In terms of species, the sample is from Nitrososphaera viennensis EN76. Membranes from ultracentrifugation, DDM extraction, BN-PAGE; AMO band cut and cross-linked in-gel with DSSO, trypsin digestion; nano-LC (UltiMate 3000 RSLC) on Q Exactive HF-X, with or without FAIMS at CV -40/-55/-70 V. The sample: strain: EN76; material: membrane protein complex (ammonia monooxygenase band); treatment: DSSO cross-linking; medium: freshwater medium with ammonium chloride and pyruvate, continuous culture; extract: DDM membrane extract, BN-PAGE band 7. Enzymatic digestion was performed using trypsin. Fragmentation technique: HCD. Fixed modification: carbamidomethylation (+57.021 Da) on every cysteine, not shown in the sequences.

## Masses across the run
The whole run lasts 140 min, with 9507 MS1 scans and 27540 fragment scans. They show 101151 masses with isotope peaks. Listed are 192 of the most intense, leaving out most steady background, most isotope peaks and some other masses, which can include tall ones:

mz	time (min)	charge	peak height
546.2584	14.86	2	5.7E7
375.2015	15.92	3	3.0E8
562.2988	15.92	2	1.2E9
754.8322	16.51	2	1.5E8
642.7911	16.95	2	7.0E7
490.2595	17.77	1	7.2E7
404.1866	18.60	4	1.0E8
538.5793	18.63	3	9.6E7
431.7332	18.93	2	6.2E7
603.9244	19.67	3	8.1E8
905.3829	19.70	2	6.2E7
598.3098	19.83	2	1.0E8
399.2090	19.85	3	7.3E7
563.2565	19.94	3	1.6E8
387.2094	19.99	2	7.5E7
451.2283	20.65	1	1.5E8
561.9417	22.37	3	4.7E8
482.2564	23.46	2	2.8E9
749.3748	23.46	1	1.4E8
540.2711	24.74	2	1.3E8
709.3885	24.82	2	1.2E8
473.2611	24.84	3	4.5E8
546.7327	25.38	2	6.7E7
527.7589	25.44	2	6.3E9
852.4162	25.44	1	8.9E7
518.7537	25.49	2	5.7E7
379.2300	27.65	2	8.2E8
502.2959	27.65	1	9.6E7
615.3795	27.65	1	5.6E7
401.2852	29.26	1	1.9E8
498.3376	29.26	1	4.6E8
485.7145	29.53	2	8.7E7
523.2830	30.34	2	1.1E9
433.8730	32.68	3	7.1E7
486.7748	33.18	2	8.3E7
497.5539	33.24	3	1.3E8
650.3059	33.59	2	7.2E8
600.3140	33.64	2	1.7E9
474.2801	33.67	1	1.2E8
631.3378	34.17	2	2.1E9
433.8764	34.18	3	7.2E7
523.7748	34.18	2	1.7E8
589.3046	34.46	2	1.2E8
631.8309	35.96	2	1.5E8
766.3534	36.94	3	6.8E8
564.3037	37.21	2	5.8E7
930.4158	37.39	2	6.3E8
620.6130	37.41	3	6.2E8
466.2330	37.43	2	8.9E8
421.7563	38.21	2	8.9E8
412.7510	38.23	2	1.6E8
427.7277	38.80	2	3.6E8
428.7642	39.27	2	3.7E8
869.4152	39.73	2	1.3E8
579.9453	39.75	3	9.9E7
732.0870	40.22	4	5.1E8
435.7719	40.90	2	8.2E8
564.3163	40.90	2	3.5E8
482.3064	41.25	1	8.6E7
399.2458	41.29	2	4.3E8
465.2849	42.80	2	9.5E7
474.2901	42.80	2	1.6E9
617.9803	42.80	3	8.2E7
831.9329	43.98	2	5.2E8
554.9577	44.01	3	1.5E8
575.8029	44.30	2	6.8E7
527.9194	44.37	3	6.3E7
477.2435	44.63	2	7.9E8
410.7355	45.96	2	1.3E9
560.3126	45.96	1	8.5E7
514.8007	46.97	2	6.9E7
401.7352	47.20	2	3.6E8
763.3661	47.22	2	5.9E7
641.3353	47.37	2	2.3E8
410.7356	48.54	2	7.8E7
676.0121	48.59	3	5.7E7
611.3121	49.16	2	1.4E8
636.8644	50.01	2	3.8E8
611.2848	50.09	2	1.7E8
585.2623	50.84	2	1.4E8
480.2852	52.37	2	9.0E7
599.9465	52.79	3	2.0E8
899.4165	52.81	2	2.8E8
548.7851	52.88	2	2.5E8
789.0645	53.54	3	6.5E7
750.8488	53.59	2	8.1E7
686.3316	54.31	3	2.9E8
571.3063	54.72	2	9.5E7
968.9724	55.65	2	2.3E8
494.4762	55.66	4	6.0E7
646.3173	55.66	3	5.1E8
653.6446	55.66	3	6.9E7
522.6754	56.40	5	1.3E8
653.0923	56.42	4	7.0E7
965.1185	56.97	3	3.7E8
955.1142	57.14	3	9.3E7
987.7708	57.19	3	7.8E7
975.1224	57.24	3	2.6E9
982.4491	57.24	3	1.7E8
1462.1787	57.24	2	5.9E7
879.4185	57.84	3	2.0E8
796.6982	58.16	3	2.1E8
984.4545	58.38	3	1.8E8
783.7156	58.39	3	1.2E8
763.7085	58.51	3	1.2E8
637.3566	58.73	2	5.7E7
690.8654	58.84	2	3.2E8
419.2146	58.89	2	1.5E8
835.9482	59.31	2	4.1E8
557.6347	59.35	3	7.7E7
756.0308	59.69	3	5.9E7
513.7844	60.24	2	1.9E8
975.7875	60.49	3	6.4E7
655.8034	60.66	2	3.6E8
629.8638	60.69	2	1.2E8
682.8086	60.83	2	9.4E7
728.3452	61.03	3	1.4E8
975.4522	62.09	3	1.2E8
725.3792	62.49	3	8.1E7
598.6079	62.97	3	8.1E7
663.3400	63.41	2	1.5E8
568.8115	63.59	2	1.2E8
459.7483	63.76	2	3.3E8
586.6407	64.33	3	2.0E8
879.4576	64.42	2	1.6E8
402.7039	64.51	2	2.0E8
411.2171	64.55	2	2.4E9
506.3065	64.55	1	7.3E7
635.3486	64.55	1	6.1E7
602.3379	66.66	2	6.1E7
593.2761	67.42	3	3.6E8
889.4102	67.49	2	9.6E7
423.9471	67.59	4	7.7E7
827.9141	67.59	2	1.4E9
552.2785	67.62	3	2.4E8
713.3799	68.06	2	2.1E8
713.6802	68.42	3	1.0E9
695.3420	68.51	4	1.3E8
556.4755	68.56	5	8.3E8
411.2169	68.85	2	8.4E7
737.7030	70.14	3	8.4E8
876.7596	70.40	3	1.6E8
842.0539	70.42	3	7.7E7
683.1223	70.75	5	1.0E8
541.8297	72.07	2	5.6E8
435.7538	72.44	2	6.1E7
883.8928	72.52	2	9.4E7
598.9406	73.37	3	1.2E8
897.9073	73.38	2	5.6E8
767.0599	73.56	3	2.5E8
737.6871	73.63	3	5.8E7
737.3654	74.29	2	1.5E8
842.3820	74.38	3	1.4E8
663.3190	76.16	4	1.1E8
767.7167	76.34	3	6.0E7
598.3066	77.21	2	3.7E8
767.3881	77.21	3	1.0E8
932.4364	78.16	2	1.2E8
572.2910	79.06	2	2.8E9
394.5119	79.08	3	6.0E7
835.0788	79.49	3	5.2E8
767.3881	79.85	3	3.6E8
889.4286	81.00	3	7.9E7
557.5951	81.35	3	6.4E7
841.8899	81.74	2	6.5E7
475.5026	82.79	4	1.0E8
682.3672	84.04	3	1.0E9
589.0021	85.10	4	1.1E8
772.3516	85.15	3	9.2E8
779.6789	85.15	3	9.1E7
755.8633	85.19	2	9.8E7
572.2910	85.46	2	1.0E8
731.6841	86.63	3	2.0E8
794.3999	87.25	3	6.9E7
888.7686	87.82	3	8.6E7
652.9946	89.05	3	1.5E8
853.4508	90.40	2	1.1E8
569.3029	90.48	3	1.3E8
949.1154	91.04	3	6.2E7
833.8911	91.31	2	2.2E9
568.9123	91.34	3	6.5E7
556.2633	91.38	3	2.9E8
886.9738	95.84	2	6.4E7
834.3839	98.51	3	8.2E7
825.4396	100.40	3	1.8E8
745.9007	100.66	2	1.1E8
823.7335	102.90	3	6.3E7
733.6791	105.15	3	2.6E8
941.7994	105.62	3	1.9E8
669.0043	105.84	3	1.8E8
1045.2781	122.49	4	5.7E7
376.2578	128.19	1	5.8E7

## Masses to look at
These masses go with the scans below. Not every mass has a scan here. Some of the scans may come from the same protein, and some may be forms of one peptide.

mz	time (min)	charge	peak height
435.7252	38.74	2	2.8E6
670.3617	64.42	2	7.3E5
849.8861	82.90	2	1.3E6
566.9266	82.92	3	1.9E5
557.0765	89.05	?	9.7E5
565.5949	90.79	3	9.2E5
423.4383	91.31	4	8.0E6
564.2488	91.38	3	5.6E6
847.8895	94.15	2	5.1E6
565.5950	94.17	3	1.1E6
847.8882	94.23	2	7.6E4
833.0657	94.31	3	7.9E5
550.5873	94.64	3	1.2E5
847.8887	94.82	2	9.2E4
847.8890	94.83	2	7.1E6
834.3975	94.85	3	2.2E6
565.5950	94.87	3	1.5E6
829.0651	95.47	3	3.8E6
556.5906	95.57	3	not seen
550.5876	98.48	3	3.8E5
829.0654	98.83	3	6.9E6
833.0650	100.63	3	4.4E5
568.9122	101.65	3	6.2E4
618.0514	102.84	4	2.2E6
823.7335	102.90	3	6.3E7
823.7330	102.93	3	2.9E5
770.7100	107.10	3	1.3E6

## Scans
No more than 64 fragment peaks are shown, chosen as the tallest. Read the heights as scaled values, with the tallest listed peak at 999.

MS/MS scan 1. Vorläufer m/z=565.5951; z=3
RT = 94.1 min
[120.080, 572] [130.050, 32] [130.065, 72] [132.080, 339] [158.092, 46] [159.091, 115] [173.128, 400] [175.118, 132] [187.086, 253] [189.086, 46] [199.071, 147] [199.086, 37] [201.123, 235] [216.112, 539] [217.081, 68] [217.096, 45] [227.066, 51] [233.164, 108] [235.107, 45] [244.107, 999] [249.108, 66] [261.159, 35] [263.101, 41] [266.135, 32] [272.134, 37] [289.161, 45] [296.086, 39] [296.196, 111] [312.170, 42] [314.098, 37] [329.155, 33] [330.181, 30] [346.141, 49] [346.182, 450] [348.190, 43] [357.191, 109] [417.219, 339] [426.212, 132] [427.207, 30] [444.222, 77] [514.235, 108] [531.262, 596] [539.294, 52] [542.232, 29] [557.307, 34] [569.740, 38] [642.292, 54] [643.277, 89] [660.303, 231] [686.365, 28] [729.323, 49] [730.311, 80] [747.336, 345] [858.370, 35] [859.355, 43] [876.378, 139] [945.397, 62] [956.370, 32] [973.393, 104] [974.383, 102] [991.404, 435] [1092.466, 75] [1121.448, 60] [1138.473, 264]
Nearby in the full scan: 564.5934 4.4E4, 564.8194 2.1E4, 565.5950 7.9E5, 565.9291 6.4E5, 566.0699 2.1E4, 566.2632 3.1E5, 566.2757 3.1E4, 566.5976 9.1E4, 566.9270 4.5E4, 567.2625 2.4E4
Putative IDs:
1. GWLSLFS[Formyl]ESENAGNR (0.90)
Fragment assignments:
mz,ion
175.118,y1
289.161,y2
346.182,y3
417.219,y4
531.262,y5
266.135,y5++
660.303,y6
747.336,y7
876.378,y8
991.404,y9
1138.473,y10
569.740,y10++
244.107,b2
357.191,b3
444.222,b4
557.307,b5
158.092,y1-NH3
272.134,y2-NH3
329.155,y3-NH3
514.235,y5-NH3
642.292,y6-H2O
643.277,y6-NH3
729.323,y7-H2O
730.311,y7-NH3
858.370,y8-H2O
859.355,y8-NH3
973.393,y9-H2O
974.383,y9-NH3
1121.448,y10-NH3
426.212,b4-H2O
539.294,b5-H2O
686.365,b6-H2O
216.112,a2
173.128,int LS-CO
189.086,int ES-CO
199.071,int ES-H2O
201.123,int LS
217.081,int ES
233.164,int LF-CO
235.107,int FS[Formyl]-CO
261.159,int LF
263.101,int FS[Formyl]
330.181,int SLF-H2O
348.190,int SLF
120.080,Imm-F
159.091,Imm-W

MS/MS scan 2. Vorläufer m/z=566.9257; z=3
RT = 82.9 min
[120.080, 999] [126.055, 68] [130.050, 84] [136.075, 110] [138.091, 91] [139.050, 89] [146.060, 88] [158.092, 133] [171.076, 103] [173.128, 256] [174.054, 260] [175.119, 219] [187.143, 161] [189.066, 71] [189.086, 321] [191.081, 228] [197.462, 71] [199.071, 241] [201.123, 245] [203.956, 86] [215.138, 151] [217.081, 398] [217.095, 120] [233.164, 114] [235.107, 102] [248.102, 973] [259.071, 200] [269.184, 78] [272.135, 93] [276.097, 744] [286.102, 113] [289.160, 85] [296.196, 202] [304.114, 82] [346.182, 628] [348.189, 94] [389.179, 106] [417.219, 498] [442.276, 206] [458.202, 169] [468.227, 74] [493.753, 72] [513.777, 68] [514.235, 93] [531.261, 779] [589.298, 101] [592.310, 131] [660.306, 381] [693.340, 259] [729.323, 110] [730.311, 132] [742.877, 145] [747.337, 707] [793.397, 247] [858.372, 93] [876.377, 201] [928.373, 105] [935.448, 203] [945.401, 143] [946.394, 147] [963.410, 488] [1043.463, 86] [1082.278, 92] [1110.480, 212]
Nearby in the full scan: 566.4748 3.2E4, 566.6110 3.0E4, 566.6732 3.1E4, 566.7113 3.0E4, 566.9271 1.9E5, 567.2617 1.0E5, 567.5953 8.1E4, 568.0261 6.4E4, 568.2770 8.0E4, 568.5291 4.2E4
Relative to scan 1, the neutral mass is about 3.99 Da heavier. The peaks in common include scan 1's y1, y2, y3, y4, y5, y6, y7 and y8.
Putative IDs:
1. GW[Dioxidation]LSLFSESENAGNR (0.90)
Fragment assignments:
mz,ion
175.119,y1
289.160,y2
346.182,y3
417.219,y4
531.261,y5
660.306,y6
747.337,y7
876.377,y8
963.410,y9
1110.480,y10
276.097,b2
389.179,b3
589.298,b5
158.092,y1-NH3
272.135,y2-NH3
514.235,y5-NH3
729.323,y7-H2O
730.311,y7-NH3
858.372,y8-H2O
945.401,y9-H2O
946.394,y9-NH3
458.202,b4-H2O
248.102,a2
173.128,int LS-CO
189.086,int SE-CO
199.071,int SE-H2O
201.123,int LS
217.081,int SE
217.095,int FS-H2O
235.107,int FS
286.102,int SES-H2O
304.114,int SES
348.189,int SLF
120.080,Imm-F

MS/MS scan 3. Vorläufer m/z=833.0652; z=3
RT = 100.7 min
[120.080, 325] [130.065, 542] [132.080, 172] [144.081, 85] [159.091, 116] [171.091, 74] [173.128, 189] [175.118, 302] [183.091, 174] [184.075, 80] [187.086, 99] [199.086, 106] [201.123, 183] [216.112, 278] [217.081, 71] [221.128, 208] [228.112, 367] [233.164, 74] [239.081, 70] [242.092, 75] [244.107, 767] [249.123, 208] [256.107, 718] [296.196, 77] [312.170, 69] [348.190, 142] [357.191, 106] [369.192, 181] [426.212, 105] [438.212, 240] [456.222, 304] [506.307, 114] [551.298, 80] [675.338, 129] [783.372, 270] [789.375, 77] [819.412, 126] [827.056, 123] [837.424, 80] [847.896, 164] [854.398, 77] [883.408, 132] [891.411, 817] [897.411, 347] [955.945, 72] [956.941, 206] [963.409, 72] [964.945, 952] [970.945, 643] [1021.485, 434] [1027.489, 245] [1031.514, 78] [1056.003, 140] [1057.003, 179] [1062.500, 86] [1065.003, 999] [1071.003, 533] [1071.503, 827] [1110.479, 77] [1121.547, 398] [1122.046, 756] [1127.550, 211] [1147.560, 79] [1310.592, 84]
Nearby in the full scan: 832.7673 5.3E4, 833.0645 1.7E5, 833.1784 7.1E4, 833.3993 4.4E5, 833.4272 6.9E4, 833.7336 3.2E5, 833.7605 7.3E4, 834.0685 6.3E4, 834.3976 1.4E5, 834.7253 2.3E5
Putative IDs:
1. GWLSLFSES[Formyl]ENAGNRWEFLAR (0.30)
Fragment assignments:
mz,ion
175.118,y1
506.307,y4
789.375,y13++
897.411,y15++
970.945,y16++
1027.489,y17++
1071.003,y18++
1127.550,y19++
244.107,b2
357.191,b3
1062.500,y18-NH3++
426.212,b4-H2O
216.112,a2
827.056,parent-H2O+++
348.190,int SLF
120.080,Imm-F
159.091,Imm-W
1071.503,y18++ 13C

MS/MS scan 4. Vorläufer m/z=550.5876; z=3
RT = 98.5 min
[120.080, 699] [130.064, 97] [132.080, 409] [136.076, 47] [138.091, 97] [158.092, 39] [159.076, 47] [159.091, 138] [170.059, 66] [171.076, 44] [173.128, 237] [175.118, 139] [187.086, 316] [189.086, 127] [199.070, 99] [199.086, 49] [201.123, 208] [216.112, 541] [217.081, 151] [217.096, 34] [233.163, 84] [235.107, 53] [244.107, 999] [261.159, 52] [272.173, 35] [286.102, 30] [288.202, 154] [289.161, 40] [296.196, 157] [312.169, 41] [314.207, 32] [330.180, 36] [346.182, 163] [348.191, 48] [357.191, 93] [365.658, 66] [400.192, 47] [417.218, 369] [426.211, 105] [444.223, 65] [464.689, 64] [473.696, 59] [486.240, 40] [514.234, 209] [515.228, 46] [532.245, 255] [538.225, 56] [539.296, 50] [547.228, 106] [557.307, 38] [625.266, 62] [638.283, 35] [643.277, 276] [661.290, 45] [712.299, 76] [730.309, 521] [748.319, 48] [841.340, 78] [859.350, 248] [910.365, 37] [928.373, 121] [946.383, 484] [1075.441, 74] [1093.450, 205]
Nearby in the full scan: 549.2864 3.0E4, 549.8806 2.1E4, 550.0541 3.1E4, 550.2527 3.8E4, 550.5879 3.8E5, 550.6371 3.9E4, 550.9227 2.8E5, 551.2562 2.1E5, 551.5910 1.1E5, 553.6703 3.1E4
Relative to scan 1, the neutral mass is about 45.02 Da lighter. Shared peaks include that scan's b2, b3, b4, b5, y1, y2, y3 and y4. Shifted by that mass, divided by the ion's charge: scan 1's y9 to 946.383, y10 to 1093.450, y10++ to 547.228.
Putative IDs:
1. GWLSLFSESEN[Ammonia-loss]AGNR (0.75)
Fragment assignments:
mz,ion
175.118,y1
289.161,y2
346.182,y3
417.218,y4
514.234,y5
643.277,y6
730.309,y7
365.658,y7++
859.350,y8
946.383,y9
473.696,y9++
1093.450,y10
547.228,y10++
244.107,b2
357.191,b3
444.223,b4
557.307,b5
158.092,y1-NH3
400.192,y4-NH3
625.266,y6-H2O
712.299,y7-H2O
841.340,y8-H2O
928.373,y9-H2O
464.689,y9-H2O++
1075.441,y10-H2O
538.225,y10-H2O++
638.283,y12-H2O++
426.211,b4-H2O
539.296,b5-H2O
216.112,a2
173.128,int LS-CO
189.086,int SE-CO
199.070,int SE-H2O
201.123,int LS
217.081,int SE
217.096,int FS-H2O
233.163,int LF-CO
235.107,int FS
261.159,int LF
296.196,int LSL-H2O
314.207,int LSL
330.180,int SLF-H2O
348.191,int SLF
120.080,Imm-F
159.091,Imm-W

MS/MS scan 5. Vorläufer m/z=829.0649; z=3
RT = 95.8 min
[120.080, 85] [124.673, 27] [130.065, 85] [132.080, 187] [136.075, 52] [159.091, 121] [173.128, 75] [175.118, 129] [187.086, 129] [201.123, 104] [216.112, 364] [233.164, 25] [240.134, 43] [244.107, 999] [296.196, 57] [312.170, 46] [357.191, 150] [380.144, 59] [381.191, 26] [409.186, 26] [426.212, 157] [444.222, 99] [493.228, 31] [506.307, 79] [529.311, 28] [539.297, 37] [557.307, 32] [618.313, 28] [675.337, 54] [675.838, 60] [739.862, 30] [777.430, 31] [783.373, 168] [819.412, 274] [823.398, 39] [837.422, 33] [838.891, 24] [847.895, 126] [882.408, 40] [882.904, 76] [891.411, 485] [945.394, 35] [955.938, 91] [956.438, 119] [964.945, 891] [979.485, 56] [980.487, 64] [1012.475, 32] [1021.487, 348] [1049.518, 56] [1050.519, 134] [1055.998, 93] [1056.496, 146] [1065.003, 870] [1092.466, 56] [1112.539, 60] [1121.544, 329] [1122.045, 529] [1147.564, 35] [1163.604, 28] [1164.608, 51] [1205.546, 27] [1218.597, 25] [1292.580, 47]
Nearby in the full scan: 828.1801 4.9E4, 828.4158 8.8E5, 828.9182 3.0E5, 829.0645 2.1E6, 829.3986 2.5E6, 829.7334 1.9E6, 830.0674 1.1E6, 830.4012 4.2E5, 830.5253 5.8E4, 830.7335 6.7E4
Against scan 1, this peptide measures about 790.41 Da heavier. Shared peaks include that scan's b2, b3, b4, b5 and y1. Moved by the same mass, divided by the ion's charge: scan 1's y10++ to 964.945 (y16++ here).
Putative IDs:
1. GWLSLFSESENAGNRW[Oxidation]EFLAR (0.75)
Fragment assignments:
mz,ion
175.118,y1
506.307,y4
837.422,y6
618.313,y10++
675.337,y11++
739.862,y12++
783.373,y13++
847.895,y14++
891.411,y15++
964.945,y16++
1021.487,y17++
1065.003,y18++
1121.544,y19++
244.107,b2
357.191,b3
444.222,b4
557.307,b5
819.412,y6-H2O
1147.564,y9-NH3
1218.597,y10-NH3
838.891,y14-H2O++
882.408,y15-H2O++
882.904,y15-NH3++
955.938,y16-H2O++
956.438,y16-NH3++
1012.475,y17-H2O++
1055.998,y18-H2O++
1056.496,y18-NH3++
1112.539,y19-H2O++
426.212,b4-H2O
539.297,b5-H2O
216.112,a2
529.311,a5
173.128,int LS-CO
201.123,int LS
120.080,Imm-F
159.091,Imm-W
675.838,y11++ 13C
1122.045,y19++ 13C

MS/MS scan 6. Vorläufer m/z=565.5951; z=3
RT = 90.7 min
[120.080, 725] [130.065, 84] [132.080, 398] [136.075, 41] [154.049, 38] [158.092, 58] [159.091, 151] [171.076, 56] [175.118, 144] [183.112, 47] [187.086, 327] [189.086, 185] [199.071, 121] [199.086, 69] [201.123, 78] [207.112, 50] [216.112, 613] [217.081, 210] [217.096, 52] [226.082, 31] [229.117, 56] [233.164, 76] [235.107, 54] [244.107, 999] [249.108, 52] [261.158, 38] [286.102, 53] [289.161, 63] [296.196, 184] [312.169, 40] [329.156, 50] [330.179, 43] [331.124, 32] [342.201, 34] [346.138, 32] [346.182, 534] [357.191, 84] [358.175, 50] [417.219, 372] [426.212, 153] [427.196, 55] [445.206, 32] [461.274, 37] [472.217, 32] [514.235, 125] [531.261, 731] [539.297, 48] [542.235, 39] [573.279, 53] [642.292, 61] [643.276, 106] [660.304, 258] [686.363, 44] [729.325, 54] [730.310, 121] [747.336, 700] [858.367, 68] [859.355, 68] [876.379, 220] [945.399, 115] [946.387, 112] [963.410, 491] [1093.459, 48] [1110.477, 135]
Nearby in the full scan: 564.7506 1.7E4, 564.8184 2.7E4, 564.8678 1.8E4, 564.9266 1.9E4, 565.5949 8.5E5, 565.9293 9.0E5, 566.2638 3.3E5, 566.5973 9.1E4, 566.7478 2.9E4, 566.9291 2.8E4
The same precursor as scan 1, but 3 min earlier. A modification may sit on another residue here, which would move the fragments between the two sites. The peaks in common include scan 1's y1, y2, y3, y4, y5, y6, y7 and y8.
Putative IDs:
1. GWLS[Formyl]LFSESENAGNR (0.80)
Fragment assignments:
mz,ion
175.118,y1
289.161,y2
346.182,y3
417.219,y4
531.261,y5
660.304,y6
747.336,y7
876.379,y8
963.410,y9
1110.477,y10
244.107,b2
357.191,b3
472.217,b4
158.092,y1-NH3
329.156,y3-NH3
514.235,y5-NH3
642.292,y6-H2O
643.276,y6-NH3
729.325,y7-H2O
730.310,y7-NH3
858.367,y8-H2O
859.355,y8-NH3
945.399,y9-H2O
946.387,y9-NH3
1093.459,y10-NH3
216.112,a2
189.086,int SE-CO
199.071,int SE-H2O
201.123,int LS[Formyl]-CO
207.112,int FS-CO
217.081,int SE
217.096,int FS-H2O
229.117,int LS[Formyl]
233.164,int LF-CO
235.107,int FS
261.158,int LF
331.124,int SEN
342.201,int LS[Formyl]L
120.080,Imm-F
159.091,Imm-W

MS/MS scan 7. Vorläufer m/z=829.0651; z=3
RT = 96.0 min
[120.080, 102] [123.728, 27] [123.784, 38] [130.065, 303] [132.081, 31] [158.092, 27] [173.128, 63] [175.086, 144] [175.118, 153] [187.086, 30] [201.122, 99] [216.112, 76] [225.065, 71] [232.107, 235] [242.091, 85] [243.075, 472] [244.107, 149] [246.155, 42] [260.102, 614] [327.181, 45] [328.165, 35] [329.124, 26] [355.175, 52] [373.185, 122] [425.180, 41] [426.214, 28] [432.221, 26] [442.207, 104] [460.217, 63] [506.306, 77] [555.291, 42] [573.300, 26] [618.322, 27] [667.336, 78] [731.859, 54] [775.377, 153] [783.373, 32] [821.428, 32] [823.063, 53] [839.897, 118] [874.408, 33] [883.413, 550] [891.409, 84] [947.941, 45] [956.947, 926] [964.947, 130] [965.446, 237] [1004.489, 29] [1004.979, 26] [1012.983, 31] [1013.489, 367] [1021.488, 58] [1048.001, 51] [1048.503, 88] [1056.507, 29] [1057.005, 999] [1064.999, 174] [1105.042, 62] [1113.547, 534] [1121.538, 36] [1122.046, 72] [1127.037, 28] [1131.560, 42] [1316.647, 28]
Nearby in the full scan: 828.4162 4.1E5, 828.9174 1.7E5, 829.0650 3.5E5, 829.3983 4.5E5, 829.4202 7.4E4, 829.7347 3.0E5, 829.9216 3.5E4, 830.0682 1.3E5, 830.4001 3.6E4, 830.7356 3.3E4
Putative IDs:
1. GW[Oxidation]LSLFSESENAGNRWEFLAR (0.75)
Fragment assignments:
mz,ion
175.118,y1
246.155,y2
506.306,y4
821.428,y6
667.336,y11++
731.859,y12++
775.377,y13++
839.897,y14++
883.413,y15++
956.947,y16++
1013.489,y17++
1057.005,y18++
1113.547,y19++
260.102,b2
373.185,b3
460.217,b4
573.300,b5
158.092,y1-NH3
618.322,y5-NH3
1131.560,y9-NH3
1316.647,y11-NH3
874.408,y15-H2O++
947.941,y16-H2O++
1004.489,y17-H2O++
1004.979,y17-NH3++
1048.001,y18-H2O++
1105.042,y19-NH3++
242.091,b2-H2O
355.175,b3-H2O
442.207,b4-H2O
555.291,b5-H2O
232.107,a2
432.221,a4
823.063,parent-H2O+++
173.128,int LS-CO
201.122,int LS
120.080,Imm-F
1048.503,y18-H2O++ 13C

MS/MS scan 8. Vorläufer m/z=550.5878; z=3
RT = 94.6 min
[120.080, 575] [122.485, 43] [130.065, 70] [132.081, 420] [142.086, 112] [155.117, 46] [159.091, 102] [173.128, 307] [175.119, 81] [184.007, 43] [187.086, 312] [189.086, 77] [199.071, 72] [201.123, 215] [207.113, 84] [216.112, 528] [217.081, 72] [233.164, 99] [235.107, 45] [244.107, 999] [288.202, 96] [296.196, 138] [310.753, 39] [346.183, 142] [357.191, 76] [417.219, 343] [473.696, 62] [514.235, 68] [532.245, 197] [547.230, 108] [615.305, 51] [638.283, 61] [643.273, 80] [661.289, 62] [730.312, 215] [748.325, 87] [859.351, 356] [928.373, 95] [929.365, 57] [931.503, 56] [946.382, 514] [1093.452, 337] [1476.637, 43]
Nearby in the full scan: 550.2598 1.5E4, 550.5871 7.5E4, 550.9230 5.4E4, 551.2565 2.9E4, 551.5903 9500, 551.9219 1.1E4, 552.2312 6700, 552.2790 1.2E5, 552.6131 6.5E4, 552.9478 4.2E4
Relative to scan 1, the neutral mass is about 45.02 Da lighter. Shared peaks include that scan's b2, b3, y1, y3 and y4. Shifted by that mass, divided by the ion's charge: scan 1's y9 to 946.382, y10 to 1093.452, y10++ to 547.230.
Putative IDs:
1. GWLSLFSESEN[Ammonia-loss]AGNR (0.75)
Fragment assignments:
mz,ion
175.119,y1
346.183,y3
417.219,y4
514.235,y5
643.273,y6
730.312,y7
859.351,y8
946.382,y9
473.696,y9++
1093.452,y10
547.230,y10++
244.107,b2
357.191,b3
928.373,y9-H2O
929.365,y9-NH3
638.283,y12-H2O++
216.112,a2
173.128,int LS-CO
189.086,int SE-CO
199.071,int SE-H2O
201.123,int LS
207.113,int FS-CO
217.081,int SE
235.107,int FS
120.080,Imm-F
159.091,Imm-W

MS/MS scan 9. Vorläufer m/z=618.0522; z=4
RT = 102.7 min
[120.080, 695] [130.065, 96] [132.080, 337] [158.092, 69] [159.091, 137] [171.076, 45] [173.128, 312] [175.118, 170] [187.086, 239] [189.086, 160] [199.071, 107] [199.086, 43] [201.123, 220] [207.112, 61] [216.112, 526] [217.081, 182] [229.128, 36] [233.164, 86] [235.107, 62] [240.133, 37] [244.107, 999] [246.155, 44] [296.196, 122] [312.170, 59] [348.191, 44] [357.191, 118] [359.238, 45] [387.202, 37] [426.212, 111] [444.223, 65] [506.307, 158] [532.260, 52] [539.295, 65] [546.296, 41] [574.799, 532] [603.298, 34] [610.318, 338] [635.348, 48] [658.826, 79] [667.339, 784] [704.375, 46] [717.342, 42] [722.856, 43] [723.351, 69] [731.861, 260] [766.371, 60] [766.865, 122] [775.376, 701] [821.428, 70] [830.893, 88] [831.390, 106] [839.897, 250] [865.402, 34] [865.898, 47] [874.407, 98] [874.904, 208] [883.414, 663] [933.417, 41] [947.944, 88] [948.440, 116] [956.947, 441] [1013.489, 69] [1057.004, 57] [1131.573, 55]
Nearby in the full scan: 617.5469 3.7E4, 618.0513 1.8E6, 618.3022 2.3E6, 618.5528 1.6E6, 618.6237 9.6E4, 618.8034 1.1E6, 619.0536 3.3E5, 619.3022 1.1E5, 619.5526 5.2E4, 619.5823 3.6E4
Relative to scan 1, the neutral mass is about 774.42 Da heavier. Recurring here: scan 1's b2, b3, b4 and y1. Moved by the same mass, divided by the ion's charge: scan 1's y10++ to 956.947 (y16++ here).
Putative IDs:
1. GWLSLFSESENAGNRWEFLAR (0.99)
Fragment assignments:
mz,ion
175.118,y1
246.155,y2
359.238,y3
506.307,y4
635.348,y5
821.428,y6
574.799,y9++
610.318,y10++
667.339,y11++
731.861,y12++
775.376,y13++
839.897,y14++
883.414,y15++
956.947,y16++
1013.489,y17++
1057.004,y18++
244.107,b2
357.191,b3
444.223,b4
704.375,b6
158.092,y1-NH3
229.128,y2-NH3
1131.573,y9-NH3
658.826,y11-NH3++
722.856,y12-H2O++
723.351,y12-NH3++
766.371,y13-H2O++
766.865,y13-NH3++
830.893,y14-H2O++
831.390,y14-NH3++
874.407,y15-H2O++
874.904,y15-NH3++
947.944,y16-H2O++
948.440,y16-NH3++
426.212,b4-H2O
539.295,b5-H2O
216.112,a2
173.128,int LS-CO
189.086,int SE-CO
199.071,int SE-H2O
201.123,int LS
207.112,int FS-CO
217.081,int SE
235.107,int FS
348.191,int SLF
387.202,int WLS
120.080,Imm-F
159.091,Imm-W

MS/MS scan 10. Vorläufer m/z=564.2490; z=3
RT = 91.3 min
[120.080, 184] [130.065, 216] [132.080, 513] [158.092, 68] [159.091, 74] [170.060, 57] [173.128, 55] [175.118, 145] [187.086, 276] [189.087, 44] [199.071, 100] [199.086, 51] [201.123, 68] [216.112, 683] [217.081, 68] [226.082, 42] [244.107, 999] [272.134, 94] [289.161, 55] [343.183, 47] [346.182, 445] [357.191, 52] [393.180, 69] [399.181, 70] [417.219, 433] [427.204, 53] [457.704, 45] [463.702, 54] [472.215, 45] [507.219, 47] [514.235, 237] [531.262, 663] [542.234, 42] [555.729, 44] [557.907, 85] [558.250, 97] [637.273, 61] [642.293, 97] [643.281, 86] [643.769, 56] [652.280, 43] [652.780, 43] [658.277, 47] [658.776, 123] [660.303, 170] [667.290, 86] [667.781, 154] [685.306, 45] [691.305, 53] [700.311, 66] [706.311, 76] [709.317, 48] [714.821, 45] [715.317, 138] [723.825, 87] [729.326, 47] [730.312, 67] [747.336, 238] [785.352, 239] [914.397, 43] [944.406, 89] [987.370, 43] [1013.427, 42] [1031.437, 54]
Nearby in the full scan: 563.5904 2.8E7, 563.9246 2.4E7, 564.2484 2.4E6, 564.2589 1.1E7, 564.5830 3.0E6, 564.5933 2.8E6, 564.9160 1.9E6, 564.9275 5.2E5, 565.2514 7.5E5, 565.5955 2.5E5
Relative to scan 1, the neutral mass is about 4.04 Da lighter. Shared peaks include that scan's b3, y1, y2, y3, y4, y5, y6 and y7. Moved by the same mass: scan 1's y9 to 987.370.
Putative IDs:
1. GWLSLFSESENAGNR with an aluminium ion in place of three protons (+23.958 Da); the site is not settled (0.90)
Fragment assignments:
mz,ion
175.118,y1
289.161,y2
346.182,y3
417.219,y4
531.262,y5
660.303,y6
747.336,y7
987.370,y9
667.781,y12++
244.107,b2
357.191,b3
944.406,b8
1031.437,b9
158.092,y1-NH3
272.134,y2-NH3
514.235,y5-NH3
642.293,y6-H2O
643.281,y6-NH3
729.326,y7-H2O
730.312,y7-NH3
658.776,y12-H2O++
715.317,y13-H2O++
1013.427,b9-H2O
216.112,a2
558.250,parent-H2O+++
173.128,int LS-CO
189.087,int SE-CO
199.071,int SE-H2O
201.123,int LS
217.081,int SE
120.080,Imm-F
159.091,Imm-W

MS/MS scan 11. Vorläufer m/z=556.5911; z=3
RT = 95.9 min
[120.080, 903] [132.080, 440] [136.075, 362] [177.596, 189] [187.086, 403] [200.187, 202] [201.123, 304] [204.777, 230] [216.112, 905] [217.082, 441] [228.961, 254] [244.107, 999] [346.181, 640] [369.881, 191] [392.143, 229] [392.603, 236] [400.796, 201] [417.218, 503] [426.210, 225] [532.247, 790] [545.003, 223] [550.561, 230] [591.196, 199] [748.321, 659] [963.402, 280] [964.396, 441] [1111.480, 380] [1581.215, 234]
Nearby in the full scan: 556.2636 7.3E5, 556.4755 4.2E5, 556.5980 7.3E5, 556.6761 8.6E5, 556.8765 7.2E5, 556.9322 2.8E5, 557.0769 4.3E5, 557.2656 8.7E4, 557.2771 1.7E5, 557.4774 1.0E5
Compared with scan 10, this peptide measures about 22.97 Da lighter. The peaks in common include that scan's b2, y3 and y4. Moved by the same mass: scan 10's y9 to 964.396.
Putative IDs:
1. GWLSLFSESEN[Deamidated]AGNR (0.99)
Fragment assignments:
mz,ion
346.181,y3
417.218,y4
532.247,y5
748.321,y7
964.396,y9
1111.480,y10
244.107,b2
426.210,b4-H2O
216.112,a2
201.123,int LS
217.082,int SE
120.080,Imm-F

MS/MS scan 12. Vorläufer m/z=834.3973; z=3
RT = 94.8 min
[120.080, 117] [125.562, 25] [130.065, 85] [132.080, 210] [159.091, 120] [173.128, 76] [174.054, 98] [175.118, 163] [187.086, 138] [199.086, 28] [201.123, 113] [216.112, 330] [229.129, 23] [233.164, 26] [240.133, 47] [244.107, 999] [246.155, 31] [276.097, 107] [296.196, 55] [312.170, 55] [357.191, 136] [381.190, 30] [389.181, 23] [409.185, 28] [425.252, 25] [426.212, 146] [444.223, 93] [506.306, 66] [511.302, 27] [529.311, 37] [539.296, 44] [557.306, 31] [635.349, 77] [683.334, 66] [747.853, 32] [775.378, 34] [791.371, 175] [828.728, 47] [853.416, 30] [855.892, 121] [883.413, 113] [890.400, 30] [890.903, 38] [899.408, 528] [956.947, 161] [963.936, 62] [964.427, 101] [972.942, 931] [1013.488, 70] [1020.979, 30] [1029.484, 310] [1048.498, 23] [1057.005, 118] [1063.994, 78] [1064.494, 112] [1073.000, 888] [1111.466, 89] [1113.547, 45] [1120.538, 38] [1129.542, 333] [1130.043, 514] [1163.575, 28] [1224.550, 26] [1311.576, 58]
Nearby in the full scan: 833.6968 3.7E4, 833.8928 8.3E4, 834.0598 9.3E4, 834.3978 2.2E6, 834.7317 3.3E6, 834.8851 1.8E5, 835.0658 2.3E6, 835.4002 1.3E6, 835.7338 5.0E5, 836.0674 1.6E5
Compared with scan 9, this peptide measures about 31.99 Da heavier. The peaks in common include that scan's b2, b3, b4, y1, y2, y4 and y5. Moved by the same mass, divided by the ion's charge: scan 9's y6 to 853.416, y11++ to 683.334, y12++ to 747.853, y13++ to 791.371, y14++ to 855.892.
Putative IDs:
1. GWLSLFSESENAGNRW[Dioxidation]EFLAR (0.90)
Fragment assignments:
mz,ion
175.118,y1
246.155,y2
506.306,y4
635.349,y5
853.416,y6
683.334,y11++
747.853,y12++
791.371,y13++
855.892,y14++
899.408,y15++
972.942,y16++
1029.484,y17++
1073.000,y18++
1129.542,y19++
244.107,b2
357.191,b3
444.223,b4
557.306,b5
229.129,y2-NH3
890.400,y15-H2O++
890.903,y15-NH3++
963.936,y16-H2O++
964.427,y16-NH3++
1020.979,y17-NH3++
1063.994,y18-H2O++
1064.494,y18-NH3++
1120.538,y19-H2O++
426.212,b4-H2O
539.296,b5-H2O
216.112,a2
529.311,a5
828.728,parent-NH3+++
173.128,int LS-CO
201.123,int LS
120.080,Imm-F
159.091,Imm-W
1130.043,y19++ 13C

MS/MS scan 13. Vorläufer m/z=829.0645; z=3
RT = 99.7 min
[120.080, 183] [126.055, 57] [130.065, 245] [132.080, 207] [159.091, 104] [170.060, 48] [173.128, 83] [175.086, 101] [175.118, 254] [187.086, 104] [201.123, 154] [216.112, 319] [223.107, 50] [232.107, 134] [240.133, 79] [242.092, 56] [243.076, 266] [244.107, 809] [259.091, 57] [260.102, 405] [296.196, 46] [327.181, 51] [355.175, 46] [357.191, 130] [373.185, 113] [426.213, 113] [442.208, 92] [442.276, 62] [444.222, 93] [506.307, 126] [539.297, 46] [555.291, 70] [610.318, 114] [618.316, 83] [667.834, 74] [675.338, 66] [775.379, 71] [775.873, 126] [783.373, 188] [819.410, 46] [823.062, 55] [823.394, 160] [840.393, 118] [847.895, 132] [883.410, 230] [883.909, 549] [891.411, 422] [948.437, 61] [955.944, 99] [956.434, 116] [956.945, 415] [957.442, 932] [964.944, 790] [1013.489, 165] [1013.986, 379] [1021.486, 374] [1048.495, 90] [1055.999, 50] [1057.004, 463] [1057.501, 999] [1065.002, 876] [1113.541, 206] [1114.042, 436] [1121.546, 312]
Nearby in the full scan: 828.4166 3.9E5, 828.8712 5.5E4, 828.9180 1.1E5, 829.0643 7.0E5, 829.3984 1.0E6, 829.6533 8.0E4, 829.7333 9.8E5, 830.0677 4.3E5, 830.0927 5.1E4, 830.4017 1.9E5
Putative IDs: unassigned

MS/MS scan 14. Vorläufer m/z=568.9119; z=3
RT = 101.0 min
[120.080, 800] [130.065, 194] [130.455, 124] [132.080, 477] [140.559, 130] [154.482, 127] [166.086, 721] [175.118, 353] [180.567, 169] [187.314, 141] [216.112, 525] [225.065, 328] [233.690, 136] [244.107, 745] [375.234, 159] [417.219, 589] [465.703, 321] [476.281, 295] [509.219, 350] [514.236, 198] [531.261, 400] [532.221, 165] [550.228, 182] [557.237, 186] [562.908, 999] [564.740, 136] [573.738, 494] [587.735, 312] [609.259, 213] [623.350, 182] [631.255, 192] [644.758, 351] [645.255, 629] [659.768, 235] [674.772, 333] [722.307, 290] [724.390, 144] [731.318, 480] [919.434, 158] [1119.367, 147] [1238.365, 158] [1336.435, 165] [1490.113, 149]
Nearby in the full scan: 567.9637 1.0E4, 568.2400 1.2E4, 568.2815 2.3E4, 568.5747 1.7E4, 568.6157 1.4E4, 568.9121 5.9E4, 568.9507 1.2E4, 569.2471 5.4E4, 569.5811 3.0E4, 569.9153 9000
Putative IDs:
1. GWLSLFSESENAGNR + a calcium ion in place of two protons (+37.947 Da) (site open) (0.40)
Fragment assignments:
mz,ion
175.118,y1
417.219,y4
531.261,y5
631.255,y11++
674.772,y12++
731.318,y13++
244.107,b2
514.236,y5-NH3
722.307,y13-H2O++
216.112,a2
562.908,parent-H2O+++
120.080,Imm-F

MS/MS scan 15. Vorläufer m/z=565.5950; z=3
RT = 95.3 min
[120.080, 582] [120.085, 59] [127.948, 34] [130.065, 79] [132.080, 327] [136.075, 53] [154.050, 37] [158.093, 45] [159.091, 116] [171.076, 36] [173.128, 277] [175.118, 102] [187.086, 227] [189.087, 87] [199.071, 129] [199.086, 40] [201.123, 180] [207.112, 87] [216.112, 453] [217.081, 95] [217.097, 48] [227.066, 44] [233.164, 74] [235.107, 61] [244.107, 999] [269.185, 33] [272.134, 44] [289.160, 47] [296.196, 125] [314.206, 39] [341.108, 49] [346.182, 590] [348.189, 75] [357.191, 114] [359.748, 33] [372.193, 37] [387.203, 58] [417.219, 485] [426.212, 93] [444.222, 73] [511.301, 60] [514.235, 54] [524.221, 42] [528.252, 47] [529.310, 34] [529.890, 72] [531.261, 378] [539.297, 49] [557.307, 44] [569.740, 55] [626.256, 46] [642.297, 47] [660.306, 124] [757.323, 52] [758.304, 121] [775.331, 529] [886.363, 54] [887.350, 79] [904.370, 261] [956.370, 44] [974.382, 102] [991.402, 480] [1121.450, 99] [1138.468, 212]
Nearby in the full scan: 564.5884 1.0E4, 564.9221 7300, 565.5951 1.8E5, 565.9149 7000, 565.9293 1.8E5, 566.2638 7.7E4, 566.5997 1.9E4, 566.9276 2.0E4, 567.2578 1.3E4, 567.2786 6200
Same precursor as scan 1. A modification may sit on another residue here, which would move the fragments between the two sites. The peaks in common include scan 1's y2, y3, y4, y5, y6, y9, y10 and y10++.
Putative IDs:
1. GWLSLFSES[Formyl]ENAGNR (0.90)
Fragment assignments:
mz,ion
175.118,y1
289.160,y2
346.182,y3
417.219,y4
531.261,y5
660.306,y6
775.331,y7
904.370,y8
991.402,y9
1138.468,y10
569.740,y10++
244.107,b2
357.191,b3
444.222,b4
557.307,b5
158.093,y1-NH3
272.134,y2-NH3
514.235,y5-NH3
642.297,y6-H2O
757.323,y7-H2O
758.304,y7-NH3
886.363,y8-H2O
887.350,y8-NH3
974.382,y9-NH3
1121.450,y10-NH3
426.212,b4-H2O
539.297,b5-H2O
216.112,a2
529.310,a5
173.128,int LS-CO
189.087,int SE-CO
199.071,int SE-H2O
201.123,int LS
207.112,int FS-CO
217.081,int SE
217.097,int FS-H2O
235.107,int FS
296.196,int LSL-H2O
314.206,int LSL
348.189,int SLF
387.203,int WLS
120.080,Imm-F
159.091,Imm-W

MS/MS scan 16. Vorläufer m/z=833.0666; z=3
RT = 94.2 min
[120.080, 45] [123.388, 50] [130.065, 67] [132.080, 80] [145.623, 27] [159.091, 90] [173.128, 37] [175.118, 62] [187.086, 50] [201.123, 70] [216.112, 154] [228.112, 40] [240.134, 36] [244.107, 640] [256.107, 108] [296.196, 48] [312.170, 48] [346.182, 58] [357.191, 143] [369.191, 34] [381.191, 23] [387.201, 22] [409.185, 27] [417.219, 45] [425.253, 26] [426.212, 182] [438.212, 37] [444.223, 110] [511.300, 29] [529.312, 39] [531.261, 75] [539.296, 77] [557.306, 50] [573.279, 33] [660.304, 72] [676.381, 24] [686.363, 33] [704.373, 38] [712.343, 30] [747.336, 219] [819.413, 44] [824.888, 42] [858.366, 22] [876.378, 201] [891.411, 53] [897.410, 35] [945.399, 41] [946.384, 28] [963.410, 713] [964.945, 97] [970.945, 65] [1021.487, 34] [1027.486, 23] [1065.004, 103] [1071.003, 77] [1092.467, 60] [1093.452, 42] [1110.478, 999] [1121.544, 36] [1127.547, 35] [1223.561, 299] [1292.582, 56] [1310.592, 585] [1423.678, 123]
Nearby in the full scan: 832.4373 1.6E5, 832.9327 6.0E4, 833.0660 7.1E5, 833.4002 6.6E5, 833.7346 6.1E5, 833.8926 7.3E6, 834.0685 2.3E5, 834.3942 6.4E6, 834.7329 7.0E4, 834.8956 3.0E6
Putative IDs:
1. GWLSLFS[Formyl]ESENAGNRWEFLAR (0.20)
2. GWLSLFSES[Formyl]ENAGNRWEFLAR (0.15)
Positional isomers that this scan does not fully resolve.
Fragment assignments under the best match:
mz,ion
175.118,y1
897.410,y15++
970.945,y16++
1027.486,y17++
1071.003,y18++
1127.547,y19++
244.107,b2
357.191,b3
444.223,b4
557.306,b5
704.373,b6
426.212,b4-H2O
539.296,b5-H2O
686.363,b6-H2O
216.112,a2
529.312,a5
676.381,a6
369.191,int WLS-H2O
387.201,int WLS
120.080,Imm-F
159.091,Imm-W

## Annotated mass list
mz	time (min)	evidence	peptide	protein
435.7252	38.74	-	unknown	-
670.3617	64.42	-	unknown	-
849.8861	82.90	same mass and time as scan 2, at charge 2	GW[Dioxidation]LSLFSESENAGNR	amoB
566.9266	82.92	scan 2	GW[Dioxidation]LSLFSESENAGNR	amoB
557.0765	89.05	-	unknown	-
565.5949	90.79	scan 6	GWLS[Formyl]LFSESENAGNR (uncertain)	amoB, if the peptide is right
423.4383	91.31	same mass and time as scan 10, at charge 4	GWLSLFSESENAGNR + an aluminium ion in place of three protons (+23.958 Da) (site open)	amoB
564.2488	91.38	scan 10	GWLSLFSESENAGNR with an aluminium ion in place of three protons (+23.958 Da); the site is not settled	amoB
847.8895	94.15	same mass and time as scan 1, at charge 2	GWLSLFS[Formyl]ESENAGNR	amoB
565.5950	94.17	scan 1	GWLSLFS[Formyl]ESENAGNR	amoB
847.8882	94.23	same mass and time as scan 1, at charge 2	GWLSLFS[Formyl]ESENAGNR	amoB
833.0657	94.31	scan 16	GWLSLFS[Formyl]ESENAGNRWEFLAR (only a guess)	amoB, if the peptide is right
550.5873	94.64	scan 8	GWLSLFSESEN[Ammonia-loss]AGNR (uncertain)	amoB, if the peptide is right
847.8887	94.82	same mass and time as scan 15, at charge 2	GWLSLFSES[Formyl]ENAGNR	amoB
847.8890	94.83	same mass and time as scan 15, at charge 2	GWLSLFSES[Formyl]ENAGNR	amoB
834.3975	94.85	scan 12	GWLSLFSESENAGNRW[Dioxidation]EFLAR	amoB
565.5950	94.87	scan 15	GWLSLFSES[Formyl]ENAGNR	amoB
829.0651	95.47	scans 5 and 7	GW[Oxidation]LSLFSESENAGNRWEFLAR (uncertain)	amoB, if the peptide is right
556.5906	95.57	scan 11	GWLSLFSESEN[Deamidated]AGNR	amoB
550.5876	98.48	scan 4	GWLSLFSESEN[Ammonia-loss]AGNR (uncertain)	amoB, if the peptide is right
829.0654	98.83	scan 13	unknown	-
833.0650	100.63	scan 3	GWLSLFSES[Formyl]ENAGNRWEFLAR (only a guess)	amoB, if the peptide is right
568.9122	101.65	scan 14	GWLSLFSESENAGNR with a calcium ion in place of two protons (+37.947 Da) (unlocalised) (only a guess)	amoB, if the peptide is right
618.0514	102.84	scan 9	GWLSLFSESENAGNRWEFLAR	amoB
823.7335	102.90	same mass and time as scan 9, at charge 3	GWLSLFSESENAGNRWEFLAR	amoB
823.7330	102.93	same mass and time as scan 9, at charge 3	GWLSLFSESENAGNRWEFLAR	amoB
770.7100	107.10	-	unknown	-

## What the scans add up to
- Scans 1, 2, 9, 10, 11, 12 and 15: 2 peptides of Ammonia monooxygenase subunit B (amoB, A0A060HVN7). These scans cover residues 76-96 of its 185 residues. Scans 3, 4, 5, 6, 7, 8, 14 and 16 may belong here too.